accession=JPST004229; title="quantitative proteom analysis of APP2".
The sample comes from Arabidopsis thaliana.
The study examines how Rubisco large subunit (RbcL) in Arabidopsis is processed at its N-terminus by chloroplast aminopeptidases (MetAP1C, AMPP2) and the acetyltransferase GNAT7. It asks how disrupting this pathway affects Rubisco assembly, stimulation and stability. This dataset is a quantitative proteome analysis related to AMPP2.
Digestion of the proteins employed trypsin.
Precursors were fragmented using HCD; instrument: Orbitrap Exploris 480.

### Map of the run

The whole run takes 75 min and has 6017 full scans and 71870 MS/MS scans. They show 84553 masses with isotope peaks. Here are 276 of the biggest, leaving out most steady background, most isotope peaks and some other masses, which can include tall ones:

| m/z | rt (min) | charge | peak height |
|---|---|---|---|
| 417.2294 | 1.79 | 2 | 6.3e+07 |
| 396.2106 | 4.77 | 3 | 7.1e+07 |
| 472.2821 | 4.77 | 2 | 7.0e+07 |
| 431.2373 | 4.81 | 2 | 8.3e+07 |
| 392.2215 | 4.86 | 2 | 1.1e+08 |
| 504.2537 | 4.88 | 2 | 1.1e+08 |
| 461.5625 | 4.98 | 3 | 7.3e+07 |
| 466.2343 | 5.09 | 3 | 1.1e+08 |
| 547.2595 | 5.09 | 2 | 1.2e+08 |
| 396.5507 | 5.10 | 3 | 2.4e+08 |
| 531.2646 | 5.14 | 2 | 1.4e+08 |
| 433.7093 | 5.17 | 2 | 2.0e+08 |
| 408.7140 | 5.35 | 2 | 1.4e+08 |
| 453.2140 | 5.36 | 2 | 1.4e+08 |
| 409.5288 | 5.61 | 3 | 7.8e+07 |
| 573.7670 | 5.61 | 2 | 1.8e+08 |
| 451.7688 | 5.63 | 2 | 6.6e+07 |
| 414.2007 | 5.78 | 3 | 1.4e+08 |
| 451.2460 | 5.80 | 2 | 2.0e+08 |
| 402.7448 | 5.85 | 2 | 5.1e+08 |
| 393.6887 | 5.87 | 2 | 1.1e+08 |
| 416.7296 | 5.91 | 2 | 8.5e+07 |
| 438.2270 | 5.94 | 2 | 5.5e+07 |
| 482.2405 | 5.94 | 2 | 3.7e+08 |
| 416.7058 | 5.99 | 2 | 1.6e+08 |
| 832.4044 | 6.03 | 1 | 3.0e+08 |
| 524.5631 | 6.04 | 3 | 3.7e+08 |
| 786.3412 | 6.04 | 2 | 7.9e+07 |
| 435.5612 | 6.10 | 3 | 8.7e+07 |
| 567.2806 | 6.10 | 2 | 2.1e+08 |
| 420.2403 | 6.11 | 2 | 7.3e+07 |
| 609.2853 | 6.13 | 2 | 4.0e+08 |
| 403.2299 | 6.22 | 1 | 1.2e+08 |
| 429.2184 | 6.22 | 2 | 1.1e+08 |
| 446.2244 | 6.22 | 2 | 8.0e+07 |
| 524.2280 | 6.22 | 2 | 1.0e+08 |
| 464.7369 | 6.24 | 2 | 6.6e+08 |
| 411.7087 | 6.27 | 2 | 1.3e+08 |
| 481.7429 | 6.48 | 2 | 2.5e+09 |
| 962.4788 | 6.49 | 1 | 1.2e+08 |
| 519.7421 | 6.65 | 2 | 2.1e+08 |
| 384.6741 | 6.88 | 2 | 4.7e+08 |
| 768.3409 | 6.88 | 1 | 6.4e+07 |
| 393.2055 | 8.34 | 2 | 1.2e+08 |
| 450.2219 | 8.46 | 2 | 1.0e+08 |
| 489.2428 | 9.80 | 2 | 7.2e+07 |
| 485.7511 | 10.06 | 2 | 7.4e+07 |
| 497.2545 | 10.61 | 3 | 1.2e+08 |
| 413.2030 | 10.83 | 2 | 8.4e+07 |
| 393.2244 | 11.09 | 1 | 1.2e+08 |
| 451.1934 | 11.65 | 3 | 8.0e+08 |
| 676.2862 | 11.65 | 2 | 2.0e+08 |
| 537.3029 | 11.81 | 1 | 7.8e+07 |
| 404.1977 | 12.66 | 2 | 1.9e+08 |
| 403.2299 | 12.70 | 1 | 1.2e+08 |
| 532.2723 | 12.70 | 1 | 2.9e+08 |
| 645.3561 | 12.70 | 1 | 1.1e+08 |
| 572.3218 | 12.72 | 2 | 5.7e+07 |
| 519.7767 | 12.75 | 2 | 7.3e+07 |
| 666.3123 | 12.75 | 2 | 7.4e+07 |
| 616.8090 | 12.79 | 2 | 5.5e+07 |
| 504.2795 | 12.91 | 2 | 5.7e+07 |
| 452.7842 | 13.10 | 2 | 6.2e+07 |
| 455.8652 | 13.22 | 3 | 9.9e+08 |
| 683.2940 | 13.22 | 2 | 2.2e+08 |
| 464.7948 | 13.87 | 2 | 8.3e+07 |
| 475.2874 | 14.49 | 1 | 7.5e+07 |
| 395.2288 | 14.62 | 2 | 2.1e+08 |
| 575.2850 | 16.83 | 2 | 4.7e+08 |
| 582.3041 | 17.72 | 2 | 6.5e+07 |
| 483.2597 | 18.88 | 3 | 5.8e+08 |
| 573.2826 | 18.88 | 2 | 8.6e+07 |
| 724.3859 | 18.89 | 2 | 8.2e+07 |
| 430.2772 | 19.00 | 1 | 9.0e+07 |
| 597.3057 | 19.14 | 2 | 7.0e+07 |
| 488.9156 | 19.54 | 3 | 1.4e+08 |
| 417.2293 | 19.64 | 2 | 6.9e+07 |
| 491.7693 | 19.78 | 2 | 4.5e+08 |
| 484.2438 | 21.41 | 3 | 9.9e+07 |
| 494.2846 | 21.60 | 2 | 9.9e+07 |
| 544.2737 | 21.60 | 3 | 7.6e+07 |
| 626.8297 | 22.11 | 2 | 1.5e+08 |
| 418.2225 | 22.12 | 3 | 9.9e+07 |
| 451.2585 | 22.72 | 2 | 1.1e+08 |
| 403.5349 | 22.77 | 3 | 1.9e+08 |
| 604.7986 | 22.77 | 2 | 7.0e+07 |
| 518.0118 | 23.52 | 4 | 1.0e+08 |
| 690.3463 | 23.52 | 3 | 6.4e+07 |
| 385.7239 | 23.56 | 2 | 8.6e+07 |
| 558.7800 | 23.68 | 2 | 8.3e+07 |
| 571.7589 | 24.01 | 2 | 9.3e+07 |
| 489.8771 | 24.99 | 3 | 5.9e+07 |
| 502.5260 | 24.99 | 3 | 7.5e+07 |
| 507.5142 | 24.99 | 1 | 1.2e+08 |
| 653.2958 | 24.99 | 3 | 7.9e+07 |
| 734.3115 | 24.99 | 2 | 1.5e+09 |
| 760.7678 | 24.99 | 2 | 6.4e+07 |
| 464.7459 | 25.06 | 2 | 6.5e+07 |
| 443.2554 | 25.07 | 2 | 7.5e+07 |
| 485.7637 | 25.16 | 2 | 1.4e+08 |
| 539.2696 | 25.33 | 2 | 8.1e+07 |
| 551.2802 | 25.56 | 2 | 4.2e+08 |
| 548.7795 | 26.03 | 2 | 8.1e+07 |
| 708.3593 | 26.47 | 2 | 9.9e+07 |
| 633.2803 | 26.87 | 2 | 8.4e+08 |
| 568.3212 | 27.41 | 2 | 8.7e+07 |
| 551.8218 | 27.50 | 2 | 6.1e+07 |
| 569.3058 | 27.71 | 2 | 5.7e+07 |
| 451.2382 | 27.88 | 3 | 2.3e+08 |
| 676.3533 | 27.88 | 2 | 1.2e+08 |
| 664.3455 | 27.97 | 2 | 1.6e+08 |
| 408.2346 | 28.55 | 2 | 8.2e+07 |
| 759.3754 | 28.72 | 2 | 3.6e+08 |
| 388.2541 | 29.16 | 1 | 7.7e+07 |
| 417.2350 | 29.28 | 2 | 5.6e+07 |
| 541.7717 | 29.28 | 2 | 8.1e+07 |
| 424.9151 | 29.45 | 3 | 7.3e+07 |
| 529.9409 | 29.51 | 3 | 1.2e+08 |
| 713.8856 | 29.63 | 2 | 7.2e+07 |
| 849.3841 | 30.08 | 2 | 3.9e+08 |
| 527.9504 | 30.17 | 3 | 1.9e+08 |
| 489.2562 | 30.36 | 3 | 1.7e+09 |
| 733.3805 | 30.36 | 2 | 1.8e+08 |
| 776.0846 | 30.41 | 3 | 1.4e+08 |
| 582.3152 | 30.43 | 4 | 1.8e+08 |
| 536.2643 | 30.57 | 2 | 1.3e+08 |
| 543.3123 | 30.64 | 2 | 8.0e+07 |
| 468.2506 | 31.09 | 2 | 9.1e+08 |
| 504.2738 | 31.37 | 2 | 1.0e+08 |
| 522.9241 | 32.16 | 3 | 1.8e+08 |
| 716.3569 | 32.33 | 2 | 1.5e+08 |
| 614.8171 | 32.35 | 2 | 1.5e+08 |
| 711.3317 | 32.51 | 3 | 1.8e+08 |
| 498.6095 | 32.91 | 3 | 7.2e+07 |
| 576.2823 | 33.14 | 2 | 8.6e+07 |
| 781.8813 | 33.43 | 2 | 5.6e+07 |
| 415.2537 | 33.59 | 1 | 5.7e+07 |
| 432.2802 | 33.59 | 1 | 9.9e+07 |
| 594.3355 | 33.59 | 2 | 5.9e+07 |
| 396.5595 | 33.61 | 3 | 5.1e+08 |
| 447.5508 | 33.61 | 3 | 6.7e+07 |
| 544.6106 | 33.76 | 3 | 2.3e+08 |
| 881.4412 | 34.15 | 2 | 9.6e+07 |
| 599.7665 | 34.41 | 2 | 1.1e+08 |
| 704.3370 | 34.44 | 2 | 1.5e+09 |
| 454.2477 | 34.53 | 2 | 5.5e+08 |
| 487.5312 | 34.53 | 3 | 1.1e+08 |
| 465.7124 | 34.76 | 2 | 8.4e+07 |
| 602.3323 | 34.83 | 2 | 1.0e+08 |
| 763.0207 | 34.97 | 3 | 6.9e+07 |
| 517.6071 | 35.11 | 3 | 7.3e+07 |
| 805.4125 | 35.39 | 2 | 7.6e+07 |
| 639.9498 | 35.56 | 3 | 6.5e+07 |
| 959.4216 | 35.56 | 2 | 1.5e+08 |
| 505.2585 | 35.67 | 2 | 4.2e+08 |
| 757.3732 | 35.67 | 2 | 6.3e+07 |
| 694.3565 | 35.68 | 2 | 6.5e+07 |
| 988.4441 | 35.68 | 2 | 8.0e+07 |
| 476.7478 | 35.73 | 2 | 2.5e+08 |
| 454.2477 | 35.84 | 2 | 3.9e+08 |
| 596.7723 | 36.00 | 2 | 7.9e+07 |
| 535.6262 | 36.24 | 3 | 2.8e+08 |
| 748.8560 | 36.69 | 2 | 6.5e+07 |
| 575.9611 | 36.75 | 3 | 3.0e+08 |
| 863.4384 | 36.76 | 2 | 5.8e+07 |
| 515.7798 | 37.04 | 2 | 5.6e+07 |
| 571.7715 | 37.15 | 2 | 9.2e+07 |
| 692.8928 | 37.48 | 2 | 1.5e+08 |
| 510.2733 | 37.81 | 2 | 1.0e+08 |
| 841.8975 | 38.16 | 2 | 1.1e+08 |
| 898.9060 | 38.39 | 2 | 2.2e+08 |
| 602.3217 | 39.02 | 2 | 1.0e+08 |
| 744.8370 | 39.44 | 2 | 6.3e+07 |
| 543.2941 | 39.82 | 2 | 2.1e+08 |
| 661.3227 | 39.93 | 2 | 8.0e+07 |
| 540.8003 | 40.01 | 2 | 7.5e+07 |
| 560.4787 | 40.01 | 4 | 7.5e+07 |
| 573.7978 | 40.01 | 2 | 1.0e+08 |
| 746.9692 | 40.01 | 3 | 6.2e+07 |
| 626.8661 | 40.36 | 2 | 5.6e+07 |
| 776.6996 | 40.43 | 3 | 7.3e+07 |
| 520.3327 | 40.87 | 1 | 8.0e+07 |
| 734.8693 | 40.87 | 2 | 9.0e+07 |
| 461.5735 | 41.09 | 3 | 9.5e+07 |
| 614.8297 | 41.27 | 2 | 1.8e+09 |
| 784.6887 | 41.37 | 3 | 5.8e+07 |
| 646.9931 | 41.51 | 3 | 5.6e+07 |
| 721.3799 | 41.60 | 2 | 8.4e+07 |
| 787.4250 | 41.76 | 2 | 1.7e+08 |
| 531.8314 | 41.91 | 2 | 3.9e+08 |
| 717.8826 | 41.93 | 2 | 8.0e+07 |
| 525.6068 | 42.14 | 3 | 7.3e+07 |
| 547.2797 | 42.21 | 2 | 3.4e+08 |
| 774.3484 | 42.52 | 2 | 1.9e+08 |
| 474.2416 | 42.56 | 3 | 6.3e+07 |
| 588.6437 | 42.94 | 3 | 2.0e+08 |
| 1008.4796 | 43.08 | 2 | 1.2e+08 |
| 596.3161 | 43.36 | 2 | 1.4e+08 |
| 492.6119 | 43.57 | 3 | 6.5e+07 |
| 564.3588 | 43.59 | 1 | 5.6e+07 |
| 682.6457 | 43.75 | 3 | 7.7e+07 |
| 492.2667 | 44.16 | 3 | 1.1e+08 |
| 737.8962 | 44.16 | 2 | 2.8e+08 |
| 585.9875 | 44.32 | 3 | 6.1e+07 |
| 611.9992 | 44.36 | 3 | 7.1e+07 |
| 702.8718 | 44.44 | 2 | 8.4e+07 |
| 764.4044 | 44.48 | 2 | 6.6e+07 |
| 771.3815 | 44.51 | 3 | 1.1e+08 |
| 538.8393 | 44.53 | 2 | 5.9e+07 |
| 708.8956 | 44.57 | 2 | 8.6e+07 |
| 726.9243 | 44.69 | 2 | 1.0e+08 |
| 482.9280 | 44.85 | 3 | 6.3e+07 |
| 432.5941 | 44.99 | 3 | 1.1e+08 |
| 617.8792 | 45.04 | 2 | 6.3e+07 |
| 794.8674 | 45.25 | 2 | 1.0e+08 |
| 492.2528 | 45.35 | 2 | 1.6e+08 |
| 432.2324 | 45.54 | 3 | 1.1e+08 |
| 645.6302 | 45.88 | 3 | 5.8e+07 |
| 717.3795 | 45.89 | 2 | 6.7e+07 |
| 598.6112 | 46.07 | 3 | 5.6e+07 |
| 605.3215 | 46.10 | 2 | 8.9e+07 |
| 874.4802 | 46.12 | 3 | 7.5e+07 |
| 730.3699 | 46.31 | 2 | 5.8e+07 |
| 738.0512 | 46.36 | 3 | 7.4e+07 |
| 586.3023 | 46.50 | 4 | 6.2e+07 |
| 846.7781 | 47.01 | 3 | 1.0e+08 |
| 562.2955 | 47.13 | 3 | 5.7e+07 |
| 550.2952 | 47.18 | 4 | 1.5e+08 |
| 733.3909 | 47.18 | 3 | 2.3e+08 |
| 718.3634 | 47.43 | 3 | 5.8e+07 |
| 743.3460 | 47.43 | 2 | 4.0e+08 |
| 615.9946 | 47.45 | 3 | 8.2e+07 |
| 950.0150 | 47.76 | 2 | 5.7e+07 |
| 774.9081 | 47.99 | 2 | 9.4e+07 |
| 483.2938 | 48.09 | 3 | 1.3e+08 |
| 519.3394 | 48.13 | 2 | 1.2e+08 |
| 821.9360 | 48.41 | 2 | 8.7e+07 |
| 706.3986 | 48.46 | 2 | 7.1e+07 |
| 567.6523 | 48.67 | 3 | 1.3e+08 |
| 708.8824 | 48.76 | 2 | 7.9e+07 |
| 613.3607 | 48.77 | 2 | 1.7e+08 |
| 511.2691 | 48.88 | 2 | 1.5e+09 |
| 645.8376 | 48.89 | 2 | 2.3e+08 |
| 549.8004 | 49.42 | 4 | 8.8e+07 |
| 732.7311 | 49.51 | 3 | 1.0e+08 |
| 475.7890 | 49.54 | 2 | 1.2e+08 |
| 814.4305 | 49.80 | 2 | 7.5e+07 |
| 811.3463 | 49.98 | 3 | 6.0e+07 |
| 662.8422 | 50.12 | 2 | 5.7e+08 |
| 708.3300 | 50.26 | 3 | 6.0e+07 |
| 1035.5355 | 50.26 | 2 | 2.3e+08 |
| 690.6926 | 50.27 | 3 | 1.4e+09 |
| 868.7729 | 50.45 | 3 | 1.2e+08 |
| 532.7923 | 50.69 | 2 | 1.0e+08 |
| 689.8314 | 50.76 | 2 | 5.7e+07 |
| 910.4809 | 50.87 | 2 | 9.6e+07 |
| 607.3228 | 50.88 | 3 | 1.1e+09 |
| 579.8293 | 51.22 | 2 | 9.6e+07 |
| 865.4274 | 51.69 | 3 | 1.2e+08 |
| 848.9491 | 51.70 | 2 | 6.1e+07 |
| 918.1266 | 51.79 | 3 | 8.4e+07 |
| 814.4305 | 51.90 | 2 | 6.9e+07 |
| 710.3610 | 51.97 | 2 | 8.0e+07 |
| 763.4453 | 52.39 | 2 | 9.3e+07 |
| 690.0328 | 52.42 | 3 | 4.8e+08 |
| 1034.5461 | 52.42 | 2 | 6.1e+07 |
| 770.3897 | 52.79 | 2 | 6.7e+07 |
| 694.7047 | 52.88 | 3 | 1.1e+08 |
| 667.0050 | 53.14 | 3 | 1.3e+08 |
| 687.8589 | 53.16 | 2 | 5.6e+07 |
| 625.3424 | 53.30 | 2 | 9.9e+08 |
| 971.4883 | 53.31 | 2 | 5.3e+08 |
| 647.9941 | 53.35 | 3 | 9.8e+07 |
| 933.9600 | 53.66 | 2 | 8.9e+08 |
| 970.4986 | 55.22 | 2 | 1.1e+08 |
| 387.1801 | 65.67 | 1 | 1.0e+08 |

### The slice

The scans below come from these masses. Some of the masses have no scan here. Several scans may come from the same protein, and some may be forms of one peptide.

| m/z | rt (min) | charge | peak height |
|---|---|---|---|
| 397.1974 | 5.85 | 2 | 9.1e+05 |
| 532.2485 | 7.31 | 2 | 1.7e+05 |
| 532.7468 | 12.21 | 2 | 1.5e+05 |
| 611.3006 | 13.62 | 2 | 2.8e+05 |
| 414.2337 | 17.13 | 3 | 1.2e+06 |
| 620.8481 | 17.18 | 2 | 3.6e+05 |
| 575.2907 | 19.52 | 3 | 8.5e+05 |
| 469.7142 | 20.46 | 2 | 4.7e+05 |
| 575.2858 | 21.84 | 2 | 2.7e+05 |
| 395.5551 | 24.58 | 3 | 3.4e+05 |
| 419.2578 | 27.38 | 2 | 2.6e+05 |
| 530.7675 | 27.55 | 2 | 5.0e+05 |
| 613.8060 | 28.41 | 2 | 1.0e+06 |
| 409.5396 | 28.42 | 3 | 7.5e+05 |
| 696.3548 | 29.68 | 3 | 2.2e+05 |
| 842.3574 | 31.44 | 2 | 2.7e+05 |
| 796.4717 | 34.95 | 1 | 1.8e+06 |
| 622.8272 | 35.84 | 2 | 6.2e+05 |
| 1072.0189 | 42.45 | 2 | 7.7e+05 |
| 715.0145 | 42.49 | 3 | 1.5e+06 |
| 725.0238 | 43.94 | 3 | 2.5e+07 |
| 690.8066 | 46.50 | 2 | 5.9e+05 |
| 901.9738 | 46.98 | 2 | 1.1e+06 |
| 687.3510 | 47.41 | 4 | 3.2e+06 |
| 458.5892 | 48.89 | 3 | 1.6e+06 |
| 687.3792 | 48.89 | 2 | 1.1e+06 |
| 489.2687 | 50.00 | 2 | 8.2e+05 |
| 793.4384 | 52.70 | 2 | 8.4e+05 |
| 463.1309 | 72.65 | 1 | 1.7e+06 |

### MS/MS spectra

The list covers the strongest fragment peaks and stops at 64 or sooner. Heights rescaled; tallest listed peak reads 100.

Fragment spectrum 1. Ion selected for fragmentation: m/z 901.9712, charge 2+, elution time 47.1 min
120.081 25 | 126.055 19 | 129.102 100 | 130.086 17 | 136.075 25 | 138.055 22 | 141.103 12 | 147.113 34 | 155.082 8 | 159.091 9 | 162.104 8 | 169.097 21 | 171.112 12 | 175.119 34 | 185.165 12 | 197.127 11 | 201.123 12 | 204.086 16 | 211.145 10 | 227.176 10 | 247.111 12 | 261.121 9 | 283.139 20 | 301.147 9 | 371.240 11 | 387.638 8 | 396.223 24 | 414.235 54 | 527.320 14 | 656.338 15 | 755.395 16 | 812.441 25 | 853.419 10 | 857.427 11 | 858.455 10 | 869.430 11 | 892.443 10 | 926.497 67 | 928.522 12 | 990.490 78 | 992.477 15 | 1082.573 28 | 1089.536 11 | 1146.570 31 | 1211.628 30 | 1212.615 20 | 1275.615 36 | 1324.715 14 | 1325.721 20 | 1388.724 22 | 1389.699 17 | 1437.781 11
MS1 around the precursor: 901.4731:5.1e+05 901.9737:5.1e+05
Peak identities:
- 175.119: y1+
- 990.490: y8+
- 1146.570: y10+
- 1275.615: y11+
- 1388.724: y12+
- 301.147: b3+
- 414.235: b4+
- 527.320: b5+
- 812.441: b8+
- 371.240: y3-CH4SO+
- 926.497: y8-CH4SO+
- 1211.628: y11-CH4SO+
- 1324.715: y12-CH4SO+
- 283.139: b3-H2O+
- 396.223: b4-H2O+
- 1325.721: y12-CH4SO+ isotope
Peptide candidates:
#1 GDKLIEGVPETLDM(ox)LR picked at isotope +1 [probable, 85%]

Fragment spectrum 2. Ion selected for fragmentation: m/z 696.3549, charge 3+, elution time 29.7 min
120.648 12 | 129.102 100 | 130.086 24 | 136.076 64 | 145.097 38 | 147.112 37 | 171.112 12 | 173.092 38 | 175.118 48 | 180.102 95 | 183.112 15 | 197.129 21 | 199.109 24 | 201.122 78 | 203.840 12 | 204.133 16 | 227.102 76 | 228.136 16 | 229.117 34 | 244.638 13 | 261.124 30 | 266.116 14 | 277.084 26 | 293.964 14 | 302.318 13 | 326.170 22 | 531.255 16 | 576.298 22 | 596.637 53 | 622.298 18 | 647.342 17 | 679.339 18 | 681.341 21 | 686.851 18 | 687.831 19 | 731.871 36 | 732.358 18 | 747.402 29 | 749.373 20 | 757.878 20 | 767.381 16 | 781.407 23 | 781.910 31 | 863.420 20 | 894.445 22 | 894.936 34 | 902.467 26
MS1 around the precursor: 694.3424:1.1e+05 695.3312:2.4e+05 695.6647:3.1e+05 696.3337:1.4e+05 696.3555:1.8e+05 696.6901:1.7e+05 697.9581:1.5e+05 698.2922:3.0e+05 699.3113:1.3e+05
Peak identities:
- 147.112: y1+
- 576.298: y5+
- 681.341: y12++
- 731.871: y13++
- 781.407: y14++
- 894.445: y16++
- 596.637: y16+++
- 229.117: b2+
- 129.102: y1-H2O+
- 130.086: y1-NH3+
- 201.122: a2+
- 326.170: int. PEV
- 781.910: y14++ isotope
Peptide candidates:
#1 EVAPEVTTQAEEVKTEQAK [probable, 90%]

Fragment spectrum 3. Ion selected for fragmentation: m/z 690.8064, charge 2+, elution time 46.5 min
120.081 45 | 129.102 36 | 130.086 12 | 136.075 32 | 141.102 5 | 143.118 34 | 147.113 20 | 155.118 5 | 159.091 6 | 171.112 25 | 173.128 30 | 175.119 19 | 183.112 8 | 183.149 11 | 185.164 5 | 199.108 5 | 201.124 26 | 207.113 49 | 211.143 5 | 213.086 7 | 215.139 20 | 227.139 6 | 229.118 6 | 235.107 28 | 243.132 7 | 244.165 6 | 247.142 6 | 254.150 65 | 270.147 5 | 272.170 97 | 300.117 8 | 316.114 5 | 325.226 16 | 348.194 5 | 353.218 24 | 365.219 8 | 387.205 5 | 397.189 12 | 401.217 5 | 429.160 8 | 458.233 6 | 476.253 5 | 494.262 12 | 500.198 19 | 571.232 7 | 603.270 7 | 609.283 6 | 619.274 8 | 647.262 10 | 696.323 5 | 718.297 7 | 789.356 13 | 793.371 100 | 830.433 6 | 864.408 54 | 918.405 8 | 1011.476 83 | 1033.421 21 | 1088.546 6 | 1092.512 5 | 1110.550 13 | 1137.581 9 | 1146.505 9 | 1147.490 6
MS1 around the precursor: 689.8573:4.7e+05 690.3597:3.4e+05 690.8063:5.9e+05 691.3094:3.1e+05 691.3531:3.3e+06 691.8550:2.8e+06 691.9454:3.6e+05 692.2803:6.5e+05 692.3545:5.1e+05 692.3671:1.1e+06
Peak identities:
- 175.119: y1+
- 272.170: y2+
- 387.205: y3+
- 603.270: y5+
- 789.356: y6+
- 918.405: y7+
- 1033.421: y8+
- 1146.505: y9+
- 235.107: b2+
- 348.194: b3+
- 207.113: a2+
- 300.117: int. SDP
- 429.160: int. ESDP
- 120.081: immonium F
- 159.091: immonium W
Peptide candidates:
#1 SFLDEWESDPR [confident, 99%]
Probable co-eluting peptide: GLTVFAPSDEAFK/2 at m/z 691.35, with y1+ 147.113, b2+ 171.112, y3+ 365.219, y4+ 494.262, y5+ 609.283, y6+ 696.323, y7+ 793.371, y8+ 864.408, y9+ 1011.476, y10+ 1110.550

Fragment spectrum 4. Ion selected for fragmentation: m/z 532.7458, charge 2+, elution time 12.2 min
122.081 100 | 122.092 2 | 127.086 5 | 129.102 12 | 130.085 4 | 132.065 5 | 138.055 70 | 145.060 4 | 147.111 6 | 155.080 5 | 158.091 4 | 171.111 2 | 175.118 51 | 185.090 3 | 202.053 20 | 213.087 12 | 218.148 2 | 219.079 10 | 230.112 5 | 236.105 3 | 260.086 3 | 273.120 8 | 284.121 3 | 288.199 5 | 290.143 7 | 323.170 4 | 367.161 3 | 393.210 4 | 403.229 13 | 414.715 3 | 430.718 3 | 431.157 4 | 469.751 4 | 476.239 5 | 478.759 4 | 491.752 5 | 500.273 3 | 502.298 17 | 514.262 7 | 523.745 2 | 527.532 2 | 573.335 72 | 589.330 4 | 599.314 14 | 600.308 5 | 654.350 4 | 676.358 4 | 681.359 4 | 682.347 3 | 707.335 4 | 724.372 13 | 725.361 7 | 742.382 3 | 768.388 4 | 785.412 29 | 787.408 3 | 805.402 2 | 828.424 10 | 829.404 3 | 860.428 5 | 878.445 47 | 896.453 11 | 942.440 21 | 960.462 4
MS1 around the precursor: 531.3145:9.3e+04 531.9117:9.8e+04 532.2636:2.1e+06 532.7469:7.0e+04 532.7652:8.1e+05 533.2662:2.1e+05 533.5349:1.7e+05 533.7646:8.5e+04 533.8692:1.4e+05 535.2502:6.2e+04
Peak identities:
- 175.118: y1+
- 476.239: y4+
- 589.330: y5+
- 676.358: y6+
- 805.402: y7+
- 145.060: b2+
- 260.086: b3+
- 158.091: y1-NH3+
- 523.745: precursor-H2O++
Peptide candidates:
#1 SGDESIETAR [probable, 90%]

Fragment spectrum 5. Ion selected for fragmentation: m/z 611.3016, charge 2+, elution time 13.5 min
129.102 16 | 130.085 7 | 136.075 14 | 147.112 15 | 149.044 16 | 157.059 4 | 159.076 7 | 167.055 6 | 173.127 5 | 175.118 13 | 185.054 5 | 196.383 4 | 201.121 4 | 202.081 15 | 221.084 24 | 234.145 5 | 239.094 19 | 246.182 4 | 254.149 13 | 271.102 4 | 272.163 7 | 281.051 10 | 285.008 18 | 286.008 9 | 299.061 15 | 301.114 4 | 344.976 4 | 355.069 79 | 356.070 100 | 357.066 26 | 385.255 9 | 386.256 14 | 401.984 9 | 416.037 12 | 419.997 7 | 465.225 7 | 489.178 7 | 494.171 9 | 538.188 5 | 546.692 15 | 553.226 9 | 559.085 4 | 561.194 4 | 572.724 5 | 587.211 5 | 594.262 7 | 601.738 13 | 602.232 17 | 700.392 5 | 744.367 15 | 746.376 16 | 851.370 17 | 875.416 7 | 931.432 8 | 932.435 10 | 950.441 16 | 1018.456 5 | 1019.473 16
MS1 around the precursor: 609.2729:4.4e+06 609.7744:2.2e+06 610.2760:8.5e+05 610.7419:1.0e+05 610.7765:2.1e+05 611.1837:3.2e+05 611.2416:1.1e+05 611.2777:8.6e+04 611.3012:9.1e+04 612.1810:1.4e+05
Peak identities:
- 147.112: y1+
- 234.145: y2+
- 465.225: y5+
- 594.262: y6+
- 851.370: y8+
- 950.441: y9+
- 159.076: b2+
- 272.163: b3+
- 931.432: b9+
- 129.102: y1-H2O+
- 130.085: y1-NH3+
- 932.435: y9-H2O+
- 254.149: b3-H2O+
Peptide candidates:
#1 ASIVEQESSGSK [confident, 99%]

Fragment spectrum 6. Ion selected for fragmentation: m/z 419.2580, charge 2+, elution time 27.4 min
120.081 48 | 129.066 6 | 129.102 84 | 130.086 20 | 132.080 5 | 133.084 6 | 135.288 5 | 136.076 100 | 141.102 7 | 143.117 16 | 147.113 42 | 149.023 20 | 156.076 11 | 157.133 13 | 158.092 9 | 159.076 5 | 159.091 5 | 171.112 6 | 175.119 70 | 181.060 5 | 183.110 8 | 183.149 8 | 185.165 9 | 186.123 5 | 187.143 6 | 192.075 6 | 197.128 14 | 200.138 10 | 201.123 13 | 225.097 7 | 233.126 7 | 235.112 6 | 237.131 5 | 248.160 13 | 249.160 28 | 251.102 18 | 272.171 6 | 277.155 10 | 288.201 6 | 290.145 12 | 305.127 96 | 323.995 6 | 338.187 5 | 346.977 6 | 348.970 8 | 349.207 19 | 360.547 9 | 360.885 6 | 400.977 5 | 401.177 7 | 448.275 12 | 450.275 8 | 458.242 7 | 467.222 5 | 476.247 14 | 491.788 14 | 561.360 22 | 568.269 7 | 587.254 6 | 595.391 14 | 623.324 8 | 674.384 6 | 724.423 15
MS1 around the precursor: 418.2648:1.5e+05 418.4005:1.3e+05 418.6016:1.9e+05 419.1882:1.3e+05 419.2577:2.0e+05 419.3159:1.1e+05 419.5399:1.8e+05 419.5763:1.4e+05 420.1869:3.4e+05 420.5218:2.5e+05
Peak identities:
- 147.113: y1+
- 248.160: y2+
- 349.207: y3+
- 448.275: y4+
- 561.360: y5+
- 724.423: y6+
- 277.155: b2+
- 129.102: y1-H2O+
- 130.086: y1-NH3+
- 249.160: a2+
- 136.076: immonium Y
Peptide candidates:
#1 IYIVTTK [confident, 99%]

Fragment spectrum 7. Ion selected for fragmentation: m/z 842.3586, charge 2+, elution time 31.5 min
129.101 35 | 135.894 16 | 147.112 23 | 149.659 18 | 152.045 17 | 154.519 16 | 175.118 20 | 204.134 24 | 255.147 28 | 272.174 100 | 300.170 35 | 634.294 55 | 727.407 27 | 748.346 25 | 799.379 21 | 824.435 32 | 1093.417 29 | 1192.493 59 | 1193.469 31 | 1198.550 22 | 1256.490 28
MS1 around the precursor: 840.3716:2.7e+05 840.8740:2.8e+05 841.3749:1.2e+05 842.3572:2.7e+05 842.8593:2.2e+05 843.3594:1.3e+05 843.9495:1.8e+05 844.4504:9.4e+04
Peak identities:
- 175.118: y1+
- 634.294: y5+
- 748.346: y6+
- 1093.417: y9+
- 1256.490: y10+
- 300.170: b2+
- 272.174: a2+
Peptide candidates:
#1 WIQYDDDNPSM(ox)QR [confident, 99%]

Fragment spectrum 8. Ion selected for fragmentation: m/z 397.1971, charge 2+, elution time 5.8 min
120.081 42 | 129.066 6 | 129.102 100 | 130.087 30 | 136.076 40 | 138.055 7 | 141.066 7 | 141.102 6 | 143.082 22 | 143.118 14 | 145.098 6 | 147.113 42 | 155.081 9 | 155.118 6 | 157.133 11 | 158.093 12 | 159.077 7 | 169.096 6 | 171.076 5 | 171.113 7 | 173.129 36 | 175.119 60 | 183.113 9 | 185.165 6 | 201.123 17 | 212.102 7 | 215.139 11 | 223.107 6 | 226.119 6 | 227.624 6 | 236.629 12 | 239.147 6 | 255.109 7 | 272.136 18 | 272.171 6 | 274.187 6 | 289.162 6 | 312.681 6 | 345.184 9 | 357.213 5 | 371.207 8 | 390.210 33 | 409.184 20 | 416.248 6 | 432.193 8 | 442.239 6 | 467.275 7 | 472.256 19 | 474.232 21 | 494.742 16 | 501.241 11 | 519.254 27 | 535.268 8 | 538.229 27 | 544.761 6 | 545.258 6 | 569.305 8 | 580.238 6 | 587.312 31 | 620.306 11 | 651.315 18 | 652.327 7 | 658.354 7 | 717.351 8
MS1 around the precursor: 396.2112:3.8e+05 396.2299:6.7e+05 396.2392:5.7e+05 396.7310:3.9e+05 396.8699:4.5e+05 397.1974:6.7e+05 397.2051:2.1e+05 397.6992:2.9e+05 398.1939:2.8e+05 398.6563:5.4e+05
Peak identities:
- 175.119: y1+
- 409.184: y3+
- 538.229: y4+
- 651.315: y5+
- 143.082: b2+
- 158.093: y1-NH3+
- 474.232: y4-CH4SO+
- 587.312: y5-CH4SO+
- 658.354: y6-CH4SO+
Peptide candidates:
#1 AALESM(ox)R [probable, 95%]
Probable co-eluting peptide: TVRDPTETNR/3 at m/z 396.87, with b2+ 201.123, y2+ 289.162, y3+ 390.210, y4+ 519.254, b5+ 569.305, y6+ 717.351

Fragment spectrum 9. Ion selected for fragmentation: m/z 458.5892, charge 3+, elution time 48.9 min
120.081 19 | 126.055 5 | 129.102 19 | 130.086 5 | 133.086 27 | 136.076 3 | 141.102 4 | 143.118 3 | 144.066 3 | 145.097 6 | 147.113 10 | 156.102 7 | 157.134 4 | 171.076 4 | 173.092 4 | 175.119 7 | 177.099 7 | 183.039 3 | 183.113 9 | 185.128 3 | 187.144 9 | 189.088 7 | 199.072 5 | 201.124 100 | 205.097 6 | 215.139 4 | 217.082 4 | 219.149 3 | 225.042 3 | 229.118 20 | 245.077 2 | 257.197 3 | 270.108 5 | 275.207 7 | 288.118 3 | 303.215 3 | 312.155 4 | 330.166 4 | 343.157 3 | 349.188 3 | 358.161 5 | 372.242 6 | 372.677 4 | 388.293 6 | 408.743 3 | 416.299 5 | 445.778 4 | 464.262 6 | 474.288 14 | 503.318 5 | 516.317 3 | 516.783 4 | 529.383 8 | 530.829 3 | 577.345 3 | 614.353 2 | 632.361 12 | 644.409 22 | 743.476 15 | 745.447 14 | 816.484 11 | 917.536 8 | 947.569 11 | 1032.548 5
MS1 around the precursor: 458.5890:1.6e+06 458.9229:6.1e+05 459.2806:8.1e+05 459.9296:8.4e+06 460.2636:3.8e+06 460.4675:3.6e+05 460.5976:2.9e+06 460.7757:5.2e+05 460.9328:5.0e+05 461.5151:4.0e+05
Peak identities:
- 147.113: y1+
- 275.207: y2+
- 388.293: y3+
- 503.318: y4+
- 632.361: y5+
- 745.447: y6+
- 816.484: y7+
- 408.743: y7++
- 917.536: y8+
- 1032.548: y9+
- 516.783: y9++
- 229.118: b2+
- 129.102: y1-H2O+
- 130.086: y1-NH3+
- 257.197: y2-H2O+
- 614.353: y5-H2O+
- 201.124: a2+
- 145.097: int. TA-CO
- 157.134: int. AI-CO
- 173.092: int. TA
- 185.128: int. AI
- 189.088: int. DT-CO
- 199.072: int. DT-H2O
- 217.082: int. DT
- 245.077: int. ED
- 270.108: int. DTA-H2O
- 288.118: int. DTA
- 312.155: int. LDT-H2O
- 330.166: int. LDT
- 358.161: int. IED
Peptide candidates:
#1 DILDTAIEDIKK [confident, 99%]

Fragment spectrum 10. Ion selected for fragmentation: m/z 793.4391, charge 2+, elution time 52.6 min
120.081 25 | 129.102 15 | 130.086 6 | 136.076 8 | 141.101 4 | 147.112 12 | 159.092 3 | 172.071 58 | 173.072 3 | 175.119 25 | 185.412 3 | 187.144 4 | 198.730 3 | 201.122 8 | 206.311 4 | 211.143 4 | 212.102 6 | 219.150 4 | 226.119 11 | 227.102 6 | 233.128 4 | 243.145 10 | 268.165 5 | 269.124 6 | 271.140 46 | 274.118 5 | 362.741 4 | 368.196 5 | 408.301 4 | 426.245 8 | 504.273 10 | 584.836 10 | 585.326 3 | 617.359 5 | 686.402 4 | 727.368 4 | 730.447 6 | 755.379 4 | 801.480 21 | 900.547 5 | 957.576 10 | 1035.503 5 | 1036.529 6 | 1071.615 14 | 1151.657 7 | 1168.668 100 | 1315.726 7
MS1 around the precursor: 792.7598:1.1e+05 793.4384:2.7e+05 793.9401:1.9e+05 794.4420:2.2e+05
Peak identities:
- 175.119: y1+
- 504.273: y4+
- 617.359: y5+
- 730.447: y6+
- 801.480: y7+
- 900.547: y8+
- 957.576: y9+
- 1071.615: y10+
- 1168.668: y11+
- 584.836: y11++
- 1315.726: y12+
- 172.071: b2+
- 271.140: b3+
- 1151.657: y11-NH3+
- 243.145: a3+
- 212.102: int. PN
- 269.124: int. PNG
- 120.081: immonium F
Peptide candidates:
#1 GNVFPNGVALITLDR [confident, 99%]

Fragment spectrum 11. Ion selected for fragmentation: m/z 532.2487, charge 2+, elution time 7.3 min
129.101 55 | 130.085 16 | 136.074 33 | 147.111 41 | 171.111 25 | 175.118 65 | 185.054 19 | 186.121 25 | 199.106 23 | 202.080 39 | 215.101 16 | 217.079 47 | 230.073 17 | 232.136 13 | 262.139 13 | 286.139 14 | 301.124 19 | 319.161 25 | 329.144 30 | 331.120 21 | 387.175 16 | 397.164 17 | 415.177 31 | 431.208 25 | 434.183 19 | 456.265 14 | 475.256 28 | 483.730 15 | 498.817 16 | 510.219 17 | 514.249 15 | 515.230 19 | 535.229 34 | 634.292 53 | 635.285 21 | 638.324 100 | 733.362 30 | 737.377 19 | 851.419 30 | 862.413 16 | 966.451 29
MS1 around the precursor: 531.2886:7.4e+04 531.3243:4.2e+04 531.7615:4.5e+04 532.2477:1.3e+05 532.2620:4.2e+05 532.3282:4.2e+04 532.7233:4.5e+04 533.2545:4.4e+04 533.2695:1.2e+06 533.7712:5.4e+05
Peak identities:
- 147.111: y1+
- 262.139: y2+
- 319.161: y3+
- 434.183: y4+
- 535.229: y5+
- 634.292: y6+
- 733.362: y7+
- 862.413: y8+
- 202.080: b2+
- 331.120: b3+
- 129.101: y1-H2O+
- 130.085: y1-NH3+
- 185.054: b2-NH3+
Peptide candidates:
#1 SNEVVTDGDK [confident, 99%]

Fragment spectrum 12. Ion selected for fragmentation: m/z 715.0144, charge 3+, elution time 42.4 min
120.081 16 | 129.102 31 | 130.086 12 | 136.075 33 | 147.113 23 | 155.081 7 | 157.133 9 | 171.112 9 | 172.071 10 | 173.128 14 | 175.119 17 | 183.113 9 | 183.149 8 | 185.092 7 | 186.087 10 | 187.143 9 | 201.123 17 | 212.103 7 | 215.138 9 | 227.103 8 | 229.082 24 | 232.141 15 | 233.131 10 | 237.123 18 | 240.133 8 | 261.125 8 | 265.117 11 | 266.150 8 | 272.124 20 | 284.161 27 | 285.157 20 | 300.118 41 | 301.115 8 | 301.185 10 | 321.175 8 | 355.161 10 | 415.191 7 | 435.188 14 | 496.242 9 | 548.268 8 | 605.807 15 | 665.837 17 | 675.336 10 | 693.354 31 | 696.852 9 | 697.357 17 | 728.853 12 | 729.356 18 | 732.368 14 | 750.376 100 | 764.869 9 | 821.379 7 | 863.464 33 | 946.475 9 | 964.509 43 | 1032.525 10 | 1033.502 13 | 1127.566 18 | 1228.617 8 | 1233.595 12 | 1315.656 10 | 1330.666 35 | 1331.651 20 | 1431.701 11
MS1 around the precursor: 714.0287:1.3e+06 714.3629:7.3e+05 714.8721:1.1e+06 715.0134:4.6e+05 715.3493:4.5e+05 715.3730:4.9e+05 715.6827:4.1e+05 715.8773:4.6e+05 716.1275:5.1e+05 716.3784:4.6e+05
Peak identities:
- 147.113: y1+
- 946.475: y7+
- 1033.502: y8+
- 1233.595: y10+
- 1330.666: y11+
- 665.837: y11++
- 1431.701: y12+
- 229.082: b2+
- 300.118: b3+
- 129.102: y1-H2O+
- 130.086: y1-NH3+
- 272.124: a3+
- 285.157: int. AVN
- 415.191: int. NAQT
- 136.075: immonium Y
Peptide candidates:
#1 (ac)-ADAVNAQTPSLSEQYHLEK [probable, 90%]

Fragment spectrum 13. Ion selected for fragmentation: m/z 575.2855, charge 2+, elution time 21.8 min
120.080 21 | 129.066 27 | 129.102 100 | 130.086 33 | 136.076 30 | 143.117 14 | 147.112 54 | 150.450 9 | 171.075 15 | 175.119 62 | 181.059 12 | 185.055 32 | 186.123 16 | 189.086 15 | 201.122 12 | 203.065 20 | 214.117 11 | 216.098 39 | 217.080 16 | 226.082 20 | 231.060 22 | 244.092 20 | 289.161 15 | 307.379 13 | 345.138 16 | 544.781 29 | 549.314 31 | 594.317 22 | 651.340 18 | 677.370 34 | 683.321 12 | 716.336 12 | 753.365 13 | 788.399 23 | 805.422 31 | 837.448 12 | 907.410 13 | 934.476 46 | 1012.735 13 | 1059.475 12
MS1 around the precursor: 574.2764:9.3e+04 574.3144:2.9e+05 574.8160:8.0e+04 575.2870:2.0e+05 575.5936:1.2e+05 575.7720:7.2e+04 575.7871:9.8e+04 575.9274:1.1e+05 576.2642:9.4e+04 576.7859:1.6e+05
Peak identities: -
Peptide candidates: no confident match

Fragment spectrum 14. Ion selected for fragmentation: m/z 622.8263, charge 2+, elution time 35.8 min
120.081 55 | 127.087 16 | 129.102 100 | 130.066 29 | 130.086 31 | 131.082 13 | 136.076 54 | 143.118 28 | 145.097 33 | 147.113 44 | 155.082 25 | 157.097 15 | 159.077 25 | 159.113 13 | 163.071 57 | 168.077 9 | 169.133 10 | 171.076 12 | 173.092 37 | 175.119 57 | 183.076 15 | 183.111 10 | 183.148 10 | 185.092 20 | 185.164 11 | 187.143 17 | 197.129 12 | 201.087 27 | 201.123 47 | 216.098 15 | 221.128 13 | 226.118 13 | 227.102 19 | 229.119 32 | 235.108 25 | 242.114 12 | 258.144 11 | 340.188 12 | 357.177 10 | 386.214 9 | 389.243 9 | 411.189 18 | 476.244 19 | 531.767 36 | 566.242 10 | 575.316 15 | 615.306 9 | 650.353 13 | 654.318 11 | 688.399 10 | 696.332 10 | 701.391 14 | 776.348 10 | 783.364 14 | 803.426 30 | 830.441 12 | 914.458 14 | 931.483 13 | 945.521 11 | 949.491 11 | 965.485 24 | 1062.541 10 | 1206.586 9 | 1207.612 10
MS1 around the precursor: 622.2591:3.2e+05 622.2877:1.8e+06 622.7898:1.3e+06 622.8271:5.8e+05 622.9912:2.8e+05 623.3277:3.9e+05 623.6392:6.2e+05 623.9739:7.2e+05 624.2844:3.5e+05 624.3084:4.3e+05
Peak identities:
- 147.113: y1+
- 476.244: y4+
- 575.316: y5+
- 688.399: y6+
- 803.426: y7+
- 931.483: y8+
- 201.087: b2+
- 129.102: y1-H2O+
- 130.086: y1-NH3+
- 914.458: y8-NH3+
- 183.076: b2-H2O+
- 173.092: a2+
Peptide candidates:
#1 EALQDIVNNTK [confident, 99%]

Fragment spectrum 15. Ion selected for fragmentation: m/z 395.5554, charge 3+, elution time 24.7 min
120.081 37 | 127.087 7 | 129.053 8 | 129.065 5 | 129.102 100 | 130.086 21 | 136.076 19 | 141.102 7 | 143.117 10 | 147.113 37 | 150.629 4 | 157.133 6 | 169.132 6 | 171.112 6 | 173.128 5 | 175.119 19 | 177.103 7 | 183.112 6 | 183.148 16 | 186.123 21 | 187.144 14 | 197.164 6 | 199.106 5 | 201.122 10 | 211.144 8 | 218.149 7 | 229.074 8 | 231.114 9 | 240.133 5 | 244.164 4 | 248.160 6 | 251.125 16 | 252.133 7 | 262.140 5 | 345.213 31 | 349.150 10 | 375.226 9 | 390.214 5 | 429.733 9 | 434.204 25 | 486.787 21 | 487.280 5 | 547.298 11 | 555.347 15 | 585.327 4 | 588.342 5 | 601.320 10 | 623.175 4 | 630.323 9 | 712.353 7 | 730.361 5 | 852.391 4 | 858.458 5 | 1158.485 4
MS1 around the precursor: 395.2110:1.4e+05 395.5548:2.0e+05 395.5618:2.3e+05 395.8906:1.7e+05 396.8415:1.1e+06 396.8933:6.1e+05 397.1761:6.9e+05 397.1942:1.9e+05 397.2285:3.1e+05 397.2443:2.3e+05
Peak identities:
- 147.113: y1+
- 262.140: y2+
- 375.226: y3+
- 601.320: y5+
- 730.361: y6+
- 858.458: y7+
- 429.733: y7++
- 129.102: y1-H2O+
- 130.086: y1-NH3+
- 712.353: y6-H2O+
- 186.123: a2+
Peptide candidates:
#1 NVIKEPELDK [confident, 99%]

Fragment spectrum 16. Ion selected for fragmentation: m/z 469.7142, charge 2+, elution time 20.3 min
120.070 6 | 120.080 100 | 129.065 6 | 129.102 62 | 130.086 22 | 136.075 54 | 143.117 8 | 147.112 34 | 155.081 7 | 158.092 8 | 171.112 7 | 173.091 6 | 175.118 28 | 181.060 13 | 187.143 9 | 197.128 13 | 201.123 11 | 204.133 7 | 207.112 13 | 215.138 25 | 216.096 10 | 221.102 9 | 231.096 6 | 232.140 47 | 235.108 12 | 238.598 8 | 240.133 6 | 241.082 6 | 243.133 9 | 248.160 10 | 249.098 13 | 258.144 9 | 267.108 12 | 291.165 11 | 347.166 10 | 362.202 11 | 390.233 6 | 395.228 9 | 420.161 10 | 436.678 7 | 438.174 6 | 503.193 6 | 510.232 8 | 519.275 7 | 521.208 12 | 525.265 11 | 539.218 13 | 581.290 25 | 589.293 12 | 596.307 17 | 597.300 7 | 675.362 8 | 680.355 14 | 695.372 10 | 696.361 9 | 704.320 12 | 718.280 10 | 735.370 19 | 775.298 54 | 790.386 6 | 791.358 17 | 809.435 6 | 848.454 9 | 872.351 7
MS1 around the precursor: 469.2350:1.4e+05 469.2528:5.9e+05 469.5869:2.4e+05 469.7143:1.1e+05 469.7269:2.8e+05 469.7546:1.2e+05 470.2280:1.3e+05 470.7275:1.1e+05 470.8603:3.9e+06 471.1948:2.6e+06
Peak identities:
- 175.118: y1+
- 589.293: y5+
- 704.320: y6+
- 791.358: y7+
- 235.108: b2+
- 158.092: y1-NH3+
- 207.112: a2+
- 120.080: immonium F
Peptide candidates:
#1 FSDGIEDR [probable, 95%]

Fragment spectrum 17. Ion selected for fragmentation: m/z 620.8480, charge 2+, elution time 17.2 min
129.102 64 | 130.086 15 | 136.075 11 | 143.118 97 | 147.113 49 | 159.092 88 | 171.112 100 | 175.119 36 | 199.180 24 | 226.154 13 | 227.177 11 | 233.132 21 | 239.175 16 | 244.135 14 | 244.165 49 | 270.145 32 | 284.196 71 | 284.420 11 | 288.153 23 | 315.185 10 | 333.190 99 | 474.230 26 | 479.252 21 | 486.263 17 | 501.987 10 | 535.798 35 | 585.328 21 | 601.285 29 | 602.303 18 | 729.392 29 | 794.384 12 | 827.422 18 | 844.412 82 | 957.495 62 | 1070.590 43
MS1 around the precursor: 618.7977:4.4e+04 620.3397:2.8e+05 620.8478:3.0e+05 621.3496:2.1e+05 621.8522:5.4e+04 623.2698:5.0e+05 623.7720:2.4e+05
Peak identities:
- 147.113: y1+
- 244.165: y2+
- 486.263: y4+
- 729.392: y6+
- 844.412: y7+
- 957.495: y8+
- 479.252: y8++
- 1070.590: y9+
- 535.798: y9++
- 585.328: y10++
- 171.112: b2+
- 284.196: b3+
- 129.102: y1-H2O+
- 130.086: y1-NH3+
- 226.154: y2-H2O+
- 143.118: a2+
- 199.180: int. LI-CO
- 227.177: int. LI
Peptide candidates:
#1 AVLIDKDQNPK [confident, 99%]

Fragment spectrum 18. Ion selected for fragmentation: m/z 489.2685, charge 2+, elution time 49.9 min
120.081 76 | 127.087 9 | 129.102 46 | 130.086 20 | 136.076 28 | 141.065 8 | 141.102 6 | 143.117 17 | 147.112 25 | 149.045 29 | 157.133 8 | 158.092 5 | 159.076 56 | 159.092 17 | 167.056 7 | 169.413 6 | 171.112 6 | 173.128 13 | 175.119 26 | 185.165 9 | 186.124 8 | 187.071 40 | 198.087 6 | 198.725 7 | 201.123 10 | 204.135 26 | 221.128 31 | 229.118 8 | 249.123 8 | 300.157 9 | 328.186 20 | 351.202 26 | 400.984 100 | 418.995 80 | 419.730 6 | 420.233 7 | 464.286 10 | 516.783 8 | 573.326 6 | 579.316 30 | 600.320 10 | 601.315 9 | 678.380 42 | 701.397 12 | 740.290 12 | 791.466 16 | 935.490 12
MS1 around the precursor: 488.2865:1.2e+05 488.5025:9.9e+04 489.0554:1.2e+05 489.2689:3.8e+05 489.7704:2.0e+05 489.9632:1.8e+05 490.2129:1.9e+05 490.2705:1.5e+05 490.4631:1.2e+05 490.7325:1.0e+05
Peak identities:
- 147.112: y1+
- 204.135: y2+
- 351.202: y3+
- 464.286: y4+
- 579.316: y5+
- 678.380: y6+
- 791.466: y7+
- 187.071: b2+
- 300.157: b3+
- 129.102: y1-H2O+
- 130.086: y1-NH3+
- 186.124: y2-H2O+
- 159.076: a2+
- 328.186: int. LVD
- 120.081: immonium F
Peptide candidates:
#1 DALVDLFGK [confident, 99%]

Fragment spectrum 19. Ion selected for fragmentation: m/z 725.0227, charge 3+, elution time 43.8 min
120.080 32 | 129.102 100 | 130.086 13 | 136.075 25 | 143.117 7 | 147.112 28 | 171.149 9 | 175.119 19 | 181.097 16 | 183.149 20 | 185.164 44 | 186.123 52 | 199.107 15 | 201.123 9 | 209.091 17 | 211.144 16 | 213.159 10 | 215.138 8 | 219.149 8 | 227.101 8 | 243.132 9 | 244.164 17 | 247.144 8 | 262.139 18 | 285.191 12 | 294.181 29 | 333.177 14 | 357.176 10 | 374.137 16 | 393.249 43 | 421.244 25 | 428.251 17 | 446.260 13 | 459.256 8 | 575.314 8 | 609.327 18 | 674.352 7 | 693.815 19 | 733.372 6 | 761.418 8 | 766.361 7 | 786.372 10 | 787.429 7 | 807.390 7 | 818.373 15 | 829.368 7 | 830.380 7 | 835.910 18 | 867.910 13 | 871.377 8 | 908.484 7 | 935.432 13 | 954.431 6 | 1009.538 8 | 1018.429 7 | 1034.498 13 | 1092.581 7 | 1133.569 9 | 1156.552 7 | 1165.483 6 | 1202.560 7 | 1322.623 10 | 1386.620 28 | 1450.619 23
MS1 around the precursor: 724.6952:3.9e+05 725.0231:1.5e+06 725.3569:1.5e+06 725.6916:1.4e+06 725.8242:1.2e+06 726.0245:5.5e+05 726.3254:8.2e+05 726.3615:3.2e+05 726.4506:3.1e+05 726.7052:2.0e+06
Peak identities:
- 147.112: y1+
- 262.139: y2+
- 333.177: y3+
- 446.260: y4+
- 609.327: y5+
- 871.377: y7+
- 1018.429: y8+
- 1165.483: y9+
- 1450.619: y12+
- 818.373: y14++
- 867.910: y15++
- 227.101: b2+
- 129.102: y1-H2O+
- 130.086: y1-NH3+
- 428.251: y4-H2O+
- 807.390: y7-CH4SO+
- 1386.620: y12-CH4SO+
- 786.372: y14-CH4SO++
- 835.910: y15-CH4SO++
- 209.091: b2-H2O+
- 421.244: b4-H2O+
- 199.107: a2+
- 285.191: int. VGK
- 120.080: immonium F
- 136.075: immonium Y
Peptide candidates:
#1 EPLVVGKPSTFM(ox)M(ox)DYLADK [confident, 99%]

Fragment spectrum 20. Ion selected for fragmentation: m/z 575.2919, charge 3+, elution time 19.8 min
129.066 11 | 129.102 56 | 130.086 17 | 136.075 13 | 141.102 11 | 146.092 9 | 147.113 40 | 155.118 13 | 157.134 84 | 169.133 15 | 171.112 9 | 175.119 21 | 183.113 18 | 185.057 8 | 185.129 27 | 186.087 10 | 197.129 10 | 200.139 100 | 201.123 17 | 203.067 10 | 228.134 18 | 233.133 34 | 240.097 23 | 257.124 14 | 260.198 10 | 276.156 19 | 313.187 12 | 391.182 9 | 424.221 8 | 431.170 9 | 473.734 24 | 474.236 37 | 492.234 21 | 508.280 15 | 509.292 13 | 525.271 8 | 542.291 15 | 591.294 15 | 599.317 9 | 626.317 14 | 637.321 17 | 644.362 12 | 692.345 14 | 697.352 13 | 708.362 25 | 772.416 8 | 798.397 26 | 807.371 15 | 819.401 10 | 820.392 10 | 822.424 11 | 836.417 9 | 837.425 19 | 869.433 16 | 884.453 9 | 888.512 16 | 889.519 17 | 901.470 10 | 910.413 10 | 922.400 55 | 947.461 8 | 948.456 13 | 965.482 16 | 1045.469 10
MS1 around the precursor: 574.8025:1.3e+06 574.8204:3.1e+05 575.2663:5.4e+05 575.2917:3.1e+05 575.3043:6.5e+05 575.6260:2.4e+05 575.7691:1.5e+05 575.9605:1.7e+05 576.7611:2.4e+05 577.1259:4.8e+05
Peak identities:
- 147.113: y1+
- 424.221: y4+
- 525.271: y5+
- 626.317: y6+
- 697.352: y7+
- 798.397: y8+
- 869.433: y9+
- 542.291: b5+
- 599.317: b6+
- 129.102: y1-H2O+
- 130.086: y1-NH3+
- 391.182: y8-NH3++
- 837.425: b8-H2O+
- 591.294: b12-H2O++
- 136.075: immonium Y
Peptide candidates:
#1 KNDALGQQATATTGGYK [confident, 99%]
Probable co-eluting peptide: NLDDTVTDEK/2 at m/z 575.27, with b2+ 228.134, y2+ 276.156, y4+ 492.234, y6+ 692.345, y7+ 807.371, y8+ 922.400

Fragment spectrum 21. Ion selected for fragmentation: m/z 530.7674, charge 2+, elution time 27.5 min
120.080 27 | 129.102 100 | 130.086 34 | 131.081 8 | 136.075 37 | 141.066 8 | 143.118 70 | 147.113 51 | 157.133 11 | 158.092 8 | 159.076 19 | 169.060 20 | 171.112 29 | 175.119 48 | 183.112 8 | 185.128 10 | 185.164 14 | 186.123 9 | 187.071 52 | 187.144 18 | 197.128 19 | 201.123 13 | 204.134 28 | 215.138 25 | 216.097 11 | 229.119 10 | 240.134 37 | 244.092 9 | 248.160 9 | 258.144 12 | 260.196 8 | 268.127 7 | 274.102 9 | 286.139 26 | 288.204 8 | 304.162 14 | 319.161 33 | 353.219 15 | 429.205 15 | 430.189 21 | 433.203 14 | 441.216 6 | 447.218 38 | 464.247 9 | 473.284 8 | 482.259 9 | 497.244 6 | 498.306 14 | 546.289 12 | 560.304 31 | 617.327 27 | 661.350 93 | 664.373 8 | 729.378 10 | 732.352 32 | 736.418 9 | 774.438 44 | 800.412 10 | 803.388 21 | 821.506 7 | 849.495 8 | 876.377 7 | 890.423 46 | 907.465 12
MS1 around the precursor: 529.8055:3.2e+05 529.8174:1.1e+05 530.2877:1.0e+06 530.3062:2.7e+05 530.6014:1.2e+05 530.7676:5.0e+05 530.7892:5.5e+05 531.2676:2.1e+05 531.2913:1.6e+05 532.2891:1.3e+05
Peak identities:
- 175.119: y1+
- 304.162: y2+
- 433.203: y3+
- 546.289: y4+
- 617.327: y5+
- 732.352: y6+
- 803.388: y7+
- 890.423: y8+
- 171.112: b2+
- 258.144: b3+
- 158.092: y1-NH3+
- 240.134: b3-H2O+
- 143.118: a2+
- 274.102: int. SAD
Peptide candidates:
#1 GLSADAIEER [confident, 99%]

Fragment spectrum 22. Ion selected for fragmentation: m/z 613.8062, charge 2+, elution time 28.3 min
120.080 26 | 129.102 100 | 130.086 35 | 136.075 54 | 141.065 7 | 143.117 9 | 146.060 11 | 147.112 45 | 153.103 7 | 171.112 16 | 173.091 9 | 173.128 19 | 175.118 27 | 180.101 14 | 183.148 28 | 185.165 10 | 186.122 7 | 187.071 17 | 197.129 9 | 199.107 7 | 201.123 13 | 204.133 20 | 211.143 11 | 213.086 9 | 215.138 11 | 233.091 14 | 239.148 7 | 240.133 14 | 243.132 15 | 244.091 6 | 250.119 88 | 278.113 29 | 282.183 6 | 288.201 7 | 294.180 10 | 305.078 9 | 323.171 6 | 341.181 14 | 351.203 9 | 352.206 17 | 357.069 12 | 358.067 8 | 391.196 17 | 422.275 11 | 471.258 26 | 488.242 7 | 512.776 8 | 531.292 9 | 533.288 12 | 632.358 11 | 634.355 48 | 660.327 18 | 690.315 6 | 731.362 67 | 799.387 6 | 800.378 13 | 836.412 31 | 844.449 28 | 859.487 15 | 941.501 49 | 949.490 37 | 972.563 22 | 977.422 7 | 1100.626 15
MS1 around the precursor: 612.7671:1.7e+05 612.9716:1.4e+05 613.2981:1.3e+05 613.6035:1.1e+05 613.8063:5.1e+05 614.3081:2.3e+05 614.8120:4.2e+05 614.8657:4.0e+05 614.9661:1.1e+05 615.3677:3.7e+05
Peak identities:
- 147.112: y1+
- 294.180: y2+
- 422.275: y3+
- 634.355: y5+
- 836.412: y7+
- 949.490: y8+
- 278.113: b2+
- 391.196: b3+
- 129.102: y1-H2O+
- 130.086: y1-NH3+
- 250.119: a2+
- 173.128: int. LS-CO
- 201.123: int. LS
- 213.086: int. DP
- 341.181: int. PDK
- 120.080: immonium F
- 136.075: immonium Y
Peptide candidates:
#1 NYLSDPDKFK [confident, 99%]

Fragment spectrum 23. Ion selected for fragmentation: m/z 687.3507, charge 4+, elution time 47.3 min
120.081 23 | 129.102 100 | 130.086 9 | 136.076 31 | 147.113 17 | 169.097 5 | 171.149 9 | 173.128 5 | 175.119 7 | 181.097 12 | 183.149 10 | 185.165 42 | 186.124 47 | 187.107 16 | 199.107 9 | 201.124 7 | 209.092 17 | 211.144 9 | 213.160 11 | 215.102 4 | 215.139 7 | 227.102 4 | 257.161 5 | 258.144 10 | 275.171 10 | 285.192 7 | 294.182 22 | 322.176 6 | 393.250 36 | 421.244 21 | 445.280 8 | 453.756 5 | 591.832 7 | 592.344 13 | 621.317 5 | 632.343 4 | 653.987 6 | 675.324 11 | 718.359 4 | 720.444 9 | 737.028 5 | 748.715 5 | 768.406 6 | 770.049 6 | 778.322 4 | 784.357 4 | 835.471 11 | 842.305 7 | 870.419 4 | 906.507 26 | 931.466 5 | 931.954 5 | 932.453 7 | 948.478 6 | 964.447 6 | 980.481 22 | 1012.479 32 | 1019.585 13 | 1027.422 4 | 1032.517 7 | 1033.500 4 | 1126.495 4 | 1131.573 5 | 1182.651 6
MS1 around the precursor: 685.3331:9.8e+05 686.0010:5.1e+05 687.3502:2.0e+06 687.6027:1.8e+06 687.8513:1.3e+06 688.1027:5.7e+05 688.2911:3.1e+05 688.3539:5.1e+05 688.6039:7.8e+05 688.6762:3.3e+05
Compared with scan 19, this peptide measures about 573.33 Da heavier. Recurring here: scan 19's b2+ and y1+. Shifted by that mass: that scan's y2+ to 835.471 (y7+ here), y3+ to 906.507 (y8+ here), y4+ to 1019.585 (y9+ here), y5+ to 1182.651 (y10+ here).
Peak identities:
- 147.113: y1+
- 275.171: y2+
- 445.280: y4+
- 592.344: y5+
- 720.444: y6+
- 835.471: y7+
- 906.507: y8+
- 453.756: y8++
- 1019.585: y9+
- 1182.651: y10+
- 591.832: y10++
- 1012.479: y17++
- 675.324: y17+++
- 737.028: y19+++
- 770.049: y20+++
- 227.102: b2+
- 129.102: y1-H2O+
- 130.086: y1-NH3+
- 257.161: y2-H2O+
- 258.144: y2-NH3+
- 980.481: y17-CH4SO++
- 209.092: b2-H2O+
- 322.176: b3-H2O+
- 421.244: b4-H2O+
- 199.107: a2+
- 285.192: int. VGK
- 120.081: immonium F
- 136.076: immonium Y
Peptide candidates:
#1 EPLVVGKPSTFM(ox)M(ox)DYLADKFGIQK [confident, 99%]

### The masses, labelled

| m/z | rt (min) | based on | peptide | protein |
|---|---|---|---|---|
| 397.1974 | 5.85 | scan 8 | AALESM(ox)R | RPN1A |
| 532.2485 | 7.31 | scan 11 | SNEVVTDGDK | CDS1 |
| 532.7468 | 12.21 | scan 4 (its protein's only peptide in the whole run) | SGDESIETAR | MOS1 (rests on one peptide) |
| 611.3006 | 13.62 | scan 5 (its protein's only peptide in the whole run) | ASIVEQESSGSK | TOL2 (rests on one peptide) |
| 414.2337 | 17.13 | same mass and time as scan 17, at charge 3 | AVLIDKDQNPK | At4g13360 |
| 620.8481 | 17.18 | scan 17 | AVLIDKDQNPK | At4g13360 |
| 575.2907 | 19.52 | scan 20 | KNDALGQQATATTGGYK | Nicalin (A0A654FDL4) |
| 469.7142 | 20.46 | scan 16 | FSDGIEDR | hypothetical protein (A0A7G2F1K9) |
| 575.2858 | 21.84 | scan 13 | unknown | - |
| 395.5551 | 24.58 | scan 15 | NVIKEPELDK | Ribosomal RNA small subunit methyltransferase G (A0A178W200) |
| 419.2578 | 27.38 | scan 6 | IYIVTTK | Ribosomal RNA small subunit methyltransferase G (A0A178W200) |
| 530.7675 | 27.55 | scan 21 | GLSADAIEER | TIC22L |
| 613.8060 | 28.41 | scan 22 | NYLSDPDKFK | GLTP1 |
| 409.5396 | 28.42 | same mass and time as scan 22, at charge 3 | NYLSDPDKFK | GLTP1 |
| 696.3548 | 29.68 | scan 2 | EVAPEVTTQAEEVKTEQAK | COX6B-1 |
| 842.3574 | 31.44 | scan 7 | WIQYDDDNPSM(ox)QR | UBP6 |
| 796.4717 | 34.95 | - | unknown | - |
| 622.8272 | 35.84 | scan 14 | EALQDIVNNTK | RPN1A |
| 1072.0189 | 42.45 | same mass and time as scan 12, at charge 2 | (ac)-ADAVNAQTPSLSEQYHLEK | COX6B-1 |
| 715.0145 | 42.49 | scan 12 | (ac)-ADAVNAQTPSLSEQYHLEK | COX6B-1 |
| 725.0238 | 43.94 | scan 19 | EPLVVGKPSTFM(ox)M(ox)DYLADK | PGLP1B (or a close relative) |
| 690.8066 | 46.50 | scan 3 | SFLDEWESDPR | At4g13360 |
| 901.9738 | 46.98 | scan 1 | GDKLIEGVPETLDM(ox)LR picked at isotope +1 | PGLP1B (or a close relative) |
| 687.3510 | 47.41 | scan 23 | EPLVVGKPSTFM(ox)M(ox)DYLADKFGIQK | PGLP1B (or a close relative) |
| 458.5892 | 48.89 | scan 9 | DILDTAIEDIKK | GDPDL4 |
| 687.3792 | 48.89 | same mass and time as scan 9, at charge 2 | DILDTAIEDIKK | GDPDL4 |
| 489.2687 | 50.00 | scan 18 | DALVDLFGK | Ribosomal RNA small subunit methyltransferase G (A0A178W200) |
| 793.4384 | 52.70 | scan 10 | GNVFPNGVALITLDR | At4g13360 |
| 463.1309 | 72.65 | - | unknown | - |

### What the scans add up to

- Scans 1, 19 and 23: 3 peptides of Phosphoglycolate phosphatase 1B, chloroplastic (PGLP1B, P0DKC4). These scans cover residues 93-108 and 275-298 of its 362 residues. Each could also come from a close relative.
- Scans 2 and 12: 2 peptides of Cytochrome c oxidase subunit 6b-1 (COX6B-1, Q9S7L9). These scans cover residues 2-20 and 35-53 of its 191 residues.
- Scans 3, 10 and 17: 3 peptides of 3-hydroxyisobutyryl-CoA hydrolase-like protein 3, mitochondrial (At4g13360, Q9T0K7). These scans cover residues 52-66, 83-93 and 381-391 of its 421 residues.
- Scans 6, 15 and 18: 3 peptides of Ribosomal RNA small subunit methyltransferase G (At2g45990, A0A178W200). These scans cover residues 113-121, 155-161 and 221-230 of its 268 residues.
- Scans 8 and 14: 2 peptides of 26S proteasome non-ATPase regulatory subunit 2 homolog A (RPN1A, Q9SIV2). These scans cover residues 67-73 and 314-324 of its 891 residues.